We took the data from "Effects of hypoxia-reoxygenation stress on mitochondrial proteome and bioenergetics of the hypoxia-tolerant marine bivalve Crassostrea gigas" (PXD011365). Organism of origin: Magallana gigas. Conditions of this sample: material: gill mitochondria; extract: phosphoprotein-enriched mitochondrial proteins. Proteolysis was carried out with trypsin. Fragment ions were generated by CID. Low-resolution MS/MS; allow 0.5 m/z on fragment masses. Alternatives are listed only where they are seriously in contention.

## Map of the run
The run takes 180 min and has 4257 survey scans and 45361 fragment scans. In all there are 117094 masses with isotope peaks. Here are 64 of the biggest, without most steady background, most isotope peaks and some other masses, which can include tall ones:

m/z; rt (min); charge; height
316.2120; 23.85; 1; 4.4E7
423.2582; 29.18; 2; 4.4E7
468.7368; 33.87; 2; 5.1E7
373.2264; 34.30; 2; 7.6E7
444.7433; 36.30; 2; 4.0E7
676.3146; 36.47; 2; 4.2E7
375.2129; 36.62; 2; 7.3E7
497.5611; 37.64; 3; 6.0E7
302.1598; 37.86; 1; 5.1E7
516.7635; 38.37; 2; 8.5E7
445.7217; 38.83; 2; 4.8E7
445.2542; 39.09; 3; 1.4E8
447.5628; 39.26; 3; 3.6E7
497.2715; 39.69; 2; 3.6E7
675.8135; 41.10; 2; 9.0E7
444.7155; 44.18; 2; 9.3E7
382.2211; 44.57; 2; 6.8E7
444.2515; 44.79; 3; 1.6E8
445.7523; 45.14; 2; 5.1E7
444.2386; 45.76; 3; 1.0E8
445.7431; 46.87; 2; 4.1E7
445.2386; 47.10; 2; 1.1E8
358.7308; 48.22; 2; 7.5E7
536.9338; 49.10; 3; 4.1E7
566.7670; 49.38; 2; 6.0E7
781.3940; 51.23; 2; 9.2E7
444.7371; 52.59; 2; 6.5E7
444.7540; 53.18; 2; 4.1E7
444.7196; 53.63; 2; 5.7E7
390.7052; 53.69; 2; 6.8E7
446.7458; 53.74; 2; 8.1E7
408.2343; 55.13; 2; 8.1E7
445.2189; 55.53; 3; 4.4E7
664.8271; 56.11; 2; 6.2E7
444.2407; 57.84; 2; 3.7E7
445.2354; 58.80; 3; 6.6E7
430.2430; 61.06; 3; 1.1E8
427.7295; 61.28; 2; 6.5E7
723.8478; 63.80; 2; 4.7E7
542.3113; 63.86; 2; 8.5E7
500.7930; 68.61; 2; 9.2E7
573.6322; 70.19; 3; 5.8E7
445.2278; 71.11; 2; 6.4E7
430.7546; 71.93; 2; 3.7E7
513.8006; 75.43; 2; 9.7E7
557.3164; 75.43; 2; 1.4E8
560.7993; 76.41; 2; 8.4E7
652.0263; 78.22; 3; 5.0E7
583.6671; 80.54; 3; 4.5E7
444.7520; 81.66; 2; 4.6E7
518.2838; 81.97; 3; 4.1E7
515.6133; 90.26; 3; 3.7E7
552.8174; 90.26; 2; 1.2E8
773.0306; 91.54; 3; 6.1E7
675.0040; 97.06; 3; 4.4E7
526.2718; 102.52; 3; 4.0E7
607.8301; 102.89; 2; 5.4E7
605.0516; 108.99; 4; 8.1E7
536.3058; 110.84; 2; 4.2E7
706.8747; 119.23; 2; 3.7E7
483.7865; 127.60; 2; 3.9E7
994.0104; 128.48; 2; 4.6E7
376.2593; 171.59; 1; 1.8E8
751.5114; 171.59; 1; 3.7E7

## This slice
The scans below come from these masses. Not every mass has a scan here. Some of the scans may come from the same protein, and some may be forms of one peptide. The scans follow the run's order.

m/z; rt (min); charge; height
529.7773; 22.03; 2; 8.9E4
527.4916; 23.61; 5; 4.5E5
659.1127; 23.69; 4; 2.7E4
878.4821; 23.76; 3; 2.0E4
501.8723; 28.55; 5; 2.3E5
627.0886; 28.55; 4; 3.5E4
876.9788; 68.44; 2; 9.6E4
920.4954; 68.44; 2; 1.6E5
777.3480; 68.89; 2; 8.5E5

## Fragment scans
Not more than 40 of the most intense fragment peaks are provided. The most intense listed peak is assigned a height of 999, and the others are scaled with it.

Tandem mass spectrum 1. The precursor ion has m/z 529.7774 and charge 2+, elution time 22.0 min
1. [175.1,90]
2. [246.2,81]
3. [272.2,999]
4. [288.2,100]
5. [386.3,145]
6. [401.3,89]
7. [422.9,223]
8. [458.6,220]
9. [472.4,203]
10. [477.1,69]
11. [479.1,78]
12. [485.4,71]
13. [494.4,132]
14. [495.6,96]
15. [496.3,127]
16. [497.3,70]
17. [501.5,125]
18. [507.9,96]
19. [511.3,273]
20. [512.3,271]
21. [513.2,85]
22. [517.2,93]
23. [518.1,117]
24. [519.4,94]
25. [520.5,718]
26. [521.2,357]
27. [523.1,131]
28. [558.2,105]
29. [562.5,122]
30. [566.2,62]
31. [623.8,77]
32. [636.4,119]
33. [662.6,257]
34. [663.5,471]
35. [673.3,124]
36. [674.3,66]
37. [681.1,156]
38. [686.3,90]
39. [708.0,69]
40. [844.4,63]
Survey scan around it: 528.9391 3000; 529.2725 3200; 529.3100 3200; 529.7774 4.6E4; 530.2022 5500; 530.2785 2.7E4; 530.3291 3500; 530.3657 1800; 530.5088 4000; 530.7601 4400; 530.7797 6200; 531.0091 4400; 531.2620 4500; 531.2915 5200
Top hit: DVSAKGDAPAK, near certain, 99%
From: Dihydrolipoyllysine-residue succinyltransferase component of 2-oxoglutarate dehydrogenase complex, mitochondrial (A0A8W8I7C5, Magallana gigas)
Labelled peaks:
386.3  y(4)
686.3  y(7)
844.4  y(9)
422.9  y(9) 2+
472.4  y(10) 2+
673.3  b(7)
501.5  y(5) or b(5)
558.2  y(6) or b(6)
520.5  prec-H2O 2+
674.3  b(7) M+1

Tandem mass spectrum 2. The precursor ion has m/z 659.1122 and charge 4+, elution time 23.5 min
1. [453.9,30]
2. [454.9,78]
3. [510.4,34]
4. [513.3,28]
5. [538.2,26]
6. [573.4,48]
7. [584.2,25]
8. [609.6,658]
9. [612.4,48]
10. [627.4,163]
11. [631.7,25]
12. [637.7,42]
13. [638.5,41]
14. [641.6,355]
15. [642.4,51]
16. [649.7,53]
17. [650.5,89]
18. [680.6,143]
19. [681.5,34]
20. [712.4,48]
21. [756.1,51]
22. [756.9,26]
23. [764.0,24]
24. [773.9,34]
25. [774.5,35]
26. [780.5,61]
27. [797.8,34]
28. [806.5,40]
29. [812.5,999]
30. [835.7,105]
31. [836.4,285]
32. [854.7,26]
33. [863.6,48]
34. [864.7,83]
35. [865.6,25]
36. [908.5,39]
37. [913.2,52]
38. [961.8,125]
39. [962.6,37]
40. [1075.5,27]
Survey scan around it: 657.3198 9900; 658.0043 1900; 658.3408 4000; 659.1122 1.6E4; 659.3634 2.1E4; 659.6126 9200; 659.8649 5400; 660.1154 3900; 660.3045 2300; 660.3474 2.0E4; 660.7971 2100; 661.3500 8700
Top hit: KAPASEKPPPAAEPPKEPAKPAEAPK, near certain, 99%
From: a variant or close relative of Dihydrolipoyllysine-residue succinyltransferase component of 2-oxoglutarate dehydrogenase complex, mitochondrial (A0A8W8I7C5, Magallana gigas)
Labelled peaks:
612.4  y(6)
908.5  y(9)
680.6  y(13) 2+
780.5  y(15) 2+
864.7  y(17) 2+
913.2  y(18) 2+
961.8  y(19) 2+
641.6  y(19) 3+
812.5  y(24) 3+
835.7  y(25) 3+
584.2  b(6)
712.4  b(7)
863.6  b(17) 2+

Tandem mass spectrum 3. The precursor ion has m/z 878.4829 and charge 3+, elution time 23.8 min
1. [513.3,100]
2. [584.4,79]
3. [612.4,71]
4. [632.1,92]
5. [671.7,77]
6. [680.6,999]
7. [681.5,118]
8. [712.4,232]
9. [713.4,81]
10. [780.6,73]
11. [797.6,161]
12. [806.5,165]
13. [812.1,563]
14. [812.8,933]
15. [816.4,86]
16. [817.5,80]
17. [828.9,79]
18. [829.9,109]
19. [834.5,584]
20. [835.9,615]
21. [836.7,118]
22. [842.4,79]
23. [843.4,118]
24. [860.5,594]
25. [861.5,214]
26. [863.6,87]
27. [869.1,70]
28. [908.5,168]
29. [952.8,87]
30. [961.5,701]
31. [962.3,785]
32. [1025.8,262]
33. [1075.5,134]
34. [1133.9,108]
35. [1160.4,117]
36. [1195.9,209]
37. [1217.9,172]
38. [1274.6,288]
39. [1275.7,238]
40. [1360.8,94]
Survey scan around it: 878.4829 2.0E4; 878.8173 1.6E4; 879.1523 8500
Same neutral mass as scan 2, in a different charge state and at about the same time. Recurring here: that scan's b(17) 2+, y(6), y(9), y(13) 2+, y(15) 2+, y(19) 2+, y(24) 3+ and y(25) 3+.
Top hit: KAPASEKPPPAAEPPKEPAKPAEAPK, very likely, 90%
From: a variant or close relative of Dihydrolipoyllysine-residue succinyltransferase component of 2-oxoglutarate dehydrogenase complex, mitochondrial (A0A8W8I7C5, Magallana gigas)
Labelled peaks:
612.4  y(6)
908.5  y(9)
680.6  y(13) 2+
780.6  y(15) 2+
816.4  y(16) 2+
961.5  y(19) 2+
1025.8  y(20) 2+
1133.9  y(22) 2+
1217.9  y(24) 2+
812.1  y(24) 3+
835.9  y(25) 3+
584.4  b(6)
712.4  b(7)
1274.6  b(13)
863.6  b(17) 2+
1195.9  b(24) 2+
797.6  b(24) 3+
632.1  y(12) 2+ or b(19) 3+
829.9  b(25) 3+ or y(25)-H2O 3+
1160.4  b(23) 2+ or y(23)-H2O 2+
713.4  b(7) M+1
1275.7  b(13) M+1

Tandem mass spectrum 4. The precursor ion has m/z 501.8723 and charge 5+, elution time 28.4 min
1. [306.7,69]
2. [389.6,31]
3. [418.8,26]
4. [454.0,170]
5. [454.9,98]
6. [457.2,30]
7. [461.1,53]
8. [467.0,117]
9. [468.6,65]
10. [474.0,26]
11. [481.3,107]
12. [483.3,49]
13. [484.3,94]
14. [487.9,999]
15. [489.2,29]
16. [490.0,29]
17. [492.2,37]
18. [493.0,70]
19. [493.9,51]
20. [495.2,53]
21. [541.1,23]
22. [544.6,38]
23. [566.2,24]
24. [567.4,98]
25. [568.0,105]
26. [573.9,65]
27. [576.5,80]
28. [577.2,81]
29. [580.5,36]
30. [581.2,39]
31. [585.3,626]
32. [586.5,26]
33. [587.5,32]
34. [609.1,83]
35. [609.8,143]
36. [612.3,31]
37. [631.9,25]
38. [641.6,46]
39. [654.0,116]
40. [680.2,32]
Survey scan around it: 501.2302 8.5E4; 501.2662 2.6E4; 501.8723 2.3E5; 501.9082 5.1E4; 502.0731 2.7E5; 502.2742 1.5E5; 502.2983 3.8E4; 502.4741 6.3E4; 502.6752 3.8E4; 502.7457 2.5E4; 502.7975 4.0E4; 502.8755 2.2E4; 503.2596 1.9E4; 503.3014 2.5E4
Top hit: APASEKPPPAAEPPKEPAKPAEAPK, very likely, 90%
From: a variant or close relative of Dihydrolipoyllysine-residue succinyltransferase component of 2-oxoglutarate dehydrogenase complex, mitochondrial (A0A8W8I7C5, Magallana gigas)
Labelled peaks:
612.3  y(6)
454.0  y(13) 3+
609.1  y(18) 3+
567.4  b(6)-NH3

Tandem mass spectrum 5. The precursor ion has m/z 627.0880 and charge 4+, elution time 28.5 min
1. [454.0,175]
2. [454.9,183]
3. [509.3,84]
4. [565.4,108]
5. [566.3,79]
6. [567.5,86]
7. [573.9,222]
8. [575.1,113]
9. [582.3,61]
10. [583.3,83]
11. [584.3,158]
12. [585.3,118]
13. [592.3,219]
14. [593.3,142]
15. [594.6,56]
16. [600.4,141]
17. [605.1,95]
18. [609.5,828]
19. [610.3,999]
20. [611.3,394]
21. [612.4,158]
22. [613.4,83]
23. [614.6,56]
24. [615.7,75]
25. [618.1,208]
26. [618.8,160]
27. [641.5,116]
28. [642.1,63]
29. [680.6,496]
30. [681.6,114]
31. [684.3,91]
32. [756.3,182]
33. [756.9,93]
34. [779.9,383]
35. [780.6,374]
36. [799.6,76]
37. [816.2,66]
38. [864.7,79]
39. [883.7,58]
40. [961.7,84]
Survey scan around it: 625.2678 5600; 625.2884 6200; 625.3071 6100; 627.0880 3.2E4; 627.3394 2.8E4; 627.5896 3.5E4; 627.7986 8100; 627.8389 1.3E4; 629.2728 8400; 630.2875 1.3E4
Compared with scan 2, the neutral mass is about 128.10 Da lighter. Recurring here: scan 2's y(13) 2+, y(15) 2+, y(17) 2+, y(19) 2+ and y(19) 3+. Shifted by that mass, divided by the ion's charge: that scan's b(7) to 584.3 (b(6) here), b(17) 2+ to 799.6 (b(16) 2+ here).
Top hit: APASEKPPPAAEPPKEPAKPAEAPK, near certain, 99%
From: a variant or close relative of Dihydrolipoyllysine-residue succinyltransferase component of 2-oxoglutarate dehydrogenase complex, mitochondrial (A0A8W8I7C5, Magallana gigas)
Labelled peaks:
454.9  y(9) 2+
680.6  y(13) 2+
780.6  y(15) 2+
816.2  y(16) 2+
864.7  y(17) 2+
609.5  y(18) 3+
961.7  y(19) 2+
641.5  y(19) 3+
684.3  y(20) 3+
756.3  y(22) 3+
779.9  y(23) 3+
584.3  b(6)
509.3  b(11) 2+
573.9  b(12) 2+
799.6  b(16) 2+
883.7  b(18) 2+

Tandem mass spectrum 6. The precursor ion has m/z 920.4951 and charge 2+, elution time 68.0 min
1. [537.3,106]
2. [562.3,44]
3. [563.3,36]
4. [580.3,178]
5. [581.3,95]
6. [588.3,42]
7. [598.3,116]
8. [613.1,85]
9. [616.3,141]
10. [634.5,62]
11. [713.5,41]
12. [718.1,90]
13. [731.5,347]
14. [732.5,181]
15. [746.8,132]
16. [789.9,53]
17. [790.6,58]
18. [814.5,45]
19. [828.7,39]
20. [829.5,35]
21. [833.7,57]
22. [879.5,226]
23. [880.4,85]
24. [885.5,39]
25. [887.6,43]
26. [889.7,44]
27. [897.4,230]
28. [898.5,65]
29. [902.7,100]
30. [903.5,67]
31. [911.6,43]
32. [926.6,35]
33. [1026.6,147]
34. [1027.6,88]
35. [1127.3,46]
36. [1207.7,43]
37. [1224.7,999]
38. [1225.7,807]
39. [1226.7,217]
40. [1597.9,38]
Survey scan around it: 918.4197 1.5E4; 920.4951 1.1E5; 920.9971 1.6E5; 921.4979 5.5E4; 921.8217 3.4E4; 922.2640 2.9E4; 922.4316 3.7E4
Top hit: SSSSGPIPTTPPPPPPVPK, near certain, 99%
From: Dihydrolipoyllysine-residue succinyltransferase component of 2-oxoglutarate dehydrogenase complex, mitochondrial (A0A8W8I7C5, Magallana gigas)
Labelled peaks:
537.3  y(5)
634.5  y(6)
731.5  y(7)
828.7  y(8)
1026.6  y(10)
1224.7  y(12)
613.1  y(12) 2+
718.1  y(14) 2+
746.8  y(15) 2+
789.9  y(16) 2+
833.7  y(17) 2+
616.3  b(7)
814.5  b(9)
1207.7  y(12)-NH3
598.3  b(7)-H2O
897.4  b(10)-H2O
588.3  a(7)
911.6  prec-H2O 2+
732.5  y(7) M+1
898.5  b(10)-H2O M+1
1027.6  y(10) M+1
1225.7  y(12) M+1

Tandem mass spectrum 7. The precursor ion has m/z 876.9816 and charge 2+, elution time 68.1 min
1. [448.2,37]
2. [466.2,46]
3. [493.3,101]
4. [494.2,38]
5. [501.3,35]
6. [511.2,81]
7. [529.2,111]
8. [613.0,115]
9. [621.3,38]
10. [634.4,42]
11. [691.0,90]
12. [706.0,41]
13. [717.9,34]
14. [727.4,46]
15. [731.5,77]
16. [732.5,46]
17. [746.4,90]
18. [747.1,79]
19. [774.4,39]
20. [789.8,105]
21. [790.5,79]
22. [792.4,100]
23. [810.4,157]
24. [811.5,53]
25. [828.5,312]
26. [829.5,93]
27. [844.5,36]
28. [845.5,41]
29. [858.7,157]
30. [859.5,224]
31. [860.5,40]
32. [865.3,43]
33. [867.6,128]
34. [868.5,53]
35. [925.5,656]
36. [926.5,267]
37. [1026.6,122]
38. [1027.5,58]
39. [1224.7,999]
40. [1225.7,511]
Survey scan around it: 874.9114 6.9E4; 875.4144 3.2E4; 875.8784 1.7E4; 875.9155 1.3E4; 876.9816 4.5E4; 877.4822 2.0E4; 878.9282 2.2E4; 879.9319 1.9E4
Relative to scan 6, the neutral mass is about 87.03 Da lighter. The two peak together, so the shorter may have broken off the longer in the ion source. Recurring here: that scan's y(7), y(8), y(10), y(12), y(12) 2+, y(14) 2+, y(15) 2+ and y(16) 2+. Shifted by that mass: scan 6's b(7) to 529.2 (b(6) here), b(9) to 727.4 (b(8) here).
Top hit: SSSGPIPTTPPPPPPVPK, near certain, 99%
From: Dihydrolipoyllysine-residue succinyltransferase component of 2-oxoglutarate dehydrogenase complex, mitochondrial (A0A8W8I7C5, Magallana gigas)
Labelled peaks:
634.4  y(6)
731.5  y(7)
828.5  y(8)
925.5  y(9)
1026.6  y(10)
1224.7  y(12)
613.0  y(12) 2+
717.9  y(14) 2+
746.4  y(15) 2+
789.8  y(16) 2+
529.2  b(6)
727.4  b(8)
511.2  b(6)-H2O
810.4  b(9)-H2O
501.3  a(6)
732.5  y(7) M+1
829.5  y(8) M+1
926.5  y(9) M+1
1027.5  y(10) M+1
1225.7  y(12) M+1

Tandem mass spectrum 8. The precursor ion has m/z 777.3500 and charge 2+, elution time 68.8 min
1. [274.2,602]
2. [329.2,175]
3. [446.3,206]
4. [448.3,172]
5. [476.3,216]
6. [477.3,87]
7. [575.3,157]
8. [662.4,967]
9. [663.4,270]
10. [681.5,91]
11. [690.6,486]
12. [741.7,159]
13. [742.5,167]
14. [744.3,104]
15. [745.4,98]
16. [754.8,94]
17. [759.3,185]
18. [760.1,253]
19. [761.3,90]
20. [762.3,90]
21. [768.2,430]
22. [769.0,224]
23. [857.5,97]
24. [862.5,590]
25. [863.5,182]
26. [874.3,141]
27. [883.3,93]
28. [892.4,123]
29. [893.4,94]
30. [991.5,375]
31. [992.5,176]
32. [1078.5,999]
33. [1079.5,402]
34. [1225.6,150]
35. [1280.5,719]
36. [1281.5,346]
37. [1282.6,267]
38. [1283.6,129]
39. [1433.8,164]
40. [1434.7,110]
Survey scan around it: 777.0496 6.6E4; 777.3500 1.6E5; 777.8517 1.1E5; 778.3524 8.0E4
Top hit: C(pam)PGFSESISEGDVR, very likely, 90%
From: Dihydrolipoyllysine-residue succinyltransferase component of 2-oxoglutarate dehydrogenase complex, mitochondrial (A0A8W8I7C5, Magallana gigas)
Labelled peaks:
274.2  y(2)
446.3  y(4)
575.3  y(5)
662.4  y(6)
862.5  y(8)
991.5  y(9)
1078.5  y(10)
1225.6  y(11)
1282.6  y(12)
690.6  y(13) 2+
329.2  b(3)
476.3  b(4)
892.4  b(8)
1280.5  b(12)
681.5  y(13)-H2O 2+
448.3  a(4)
768.2  prec-H2O 2+
477.3  b(4) M+1
663.4  y(6) M+1
863.5  y(8) M+1
992.5  y(9) M+1
1079.5  y(10) M+1
1281.5  b(12) M+1
1283.6  y(12) M+1

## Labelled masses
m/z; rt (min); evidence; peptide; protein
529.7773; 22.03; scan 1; DVSAKGDAPAK; Dihydrolipoyllysine-residue succinyltransferase component of 2-oxoglutarate dehydrogenase complex, mitochondrial (A0A8W8I7C5)
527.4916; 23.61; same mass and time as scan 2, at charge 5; KAPASEKPPPAAEPPKEPAKPAEAPK; a variant or close relative of Dihydrolipoyllysine-residue succinyltransferase component of 2-oxoglutarate dehydrogenase complex, mitochondrial (A0A8W8I7C5)
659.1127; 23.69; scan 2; KAPASEKPPPAAEPPKEPAKPAEAPK; a variant or close relative of Dihydrolipoyllysine-residue succinyltransferase component of 2-oxoglutarate dehydrogenase complex, mitochondrial (A0A8W8I7C5)
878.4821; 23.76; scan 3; KAPASEKPPPAAEPPKEPAKPAEAPK; a variant or close relative of Dihydrolipoyllysine-residue succinyltransferase component of 2-oxoglutarate dehydrogenase complex, mitochondrial (A0A8W8I7C5)
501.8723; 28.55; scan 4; APASEKPPPAAEPPKEPAKPAEAPK; a variant or close relative of Dihydrolipoyllysine-residue succinyltransferase component of 2-oxoglutarate dehydrogenase complex, mitochondrial (A0A8W8I7C5)
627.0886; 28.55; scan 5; APASEKPPPAAEPPKEPAKPAEAPK; a variant or close relative of Dihydrolipoyllysine-residue succinyltransferase component of 2-oxoglutarate dehydrogenase complex, mitochondrial (A0A8W8I7C5)
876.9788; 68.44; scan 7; SSSGPIPTTPPPPPPVPK; Dihydrolipoyllysine-residue succinyltransferase component of 2-oxoglutarate dehydrogenase complex, mitochondrial (A0A8W8I7C5)
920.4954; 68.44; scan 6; SSSSGPIPTTPPPPPPVPK; Dihydrolipoyllysine-residue succinyltransferase component of 2-oxoglutarate dehydrogenase complex, mitochondrial (A0A8W8I7C5)
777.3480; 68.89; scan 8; C(pam)PGFSESISEGDVR; Dihydrolipoyllysine-residue succinyltransferase component of 2-oxoglutarate dehydrogenase complex, mitochondrial (A0A8W8I7C5)

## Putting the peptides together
- Scans 1, 2, 3, 4, 5, 6, 7 and 8: 6 peptides of Dihydrolipoyllysine-residue succinyltransferase component of 2-oxoglutarate dehydrogenase complex, mitochondrial (A0A8W8I7C5, Magallana gigas) or of its close relatives.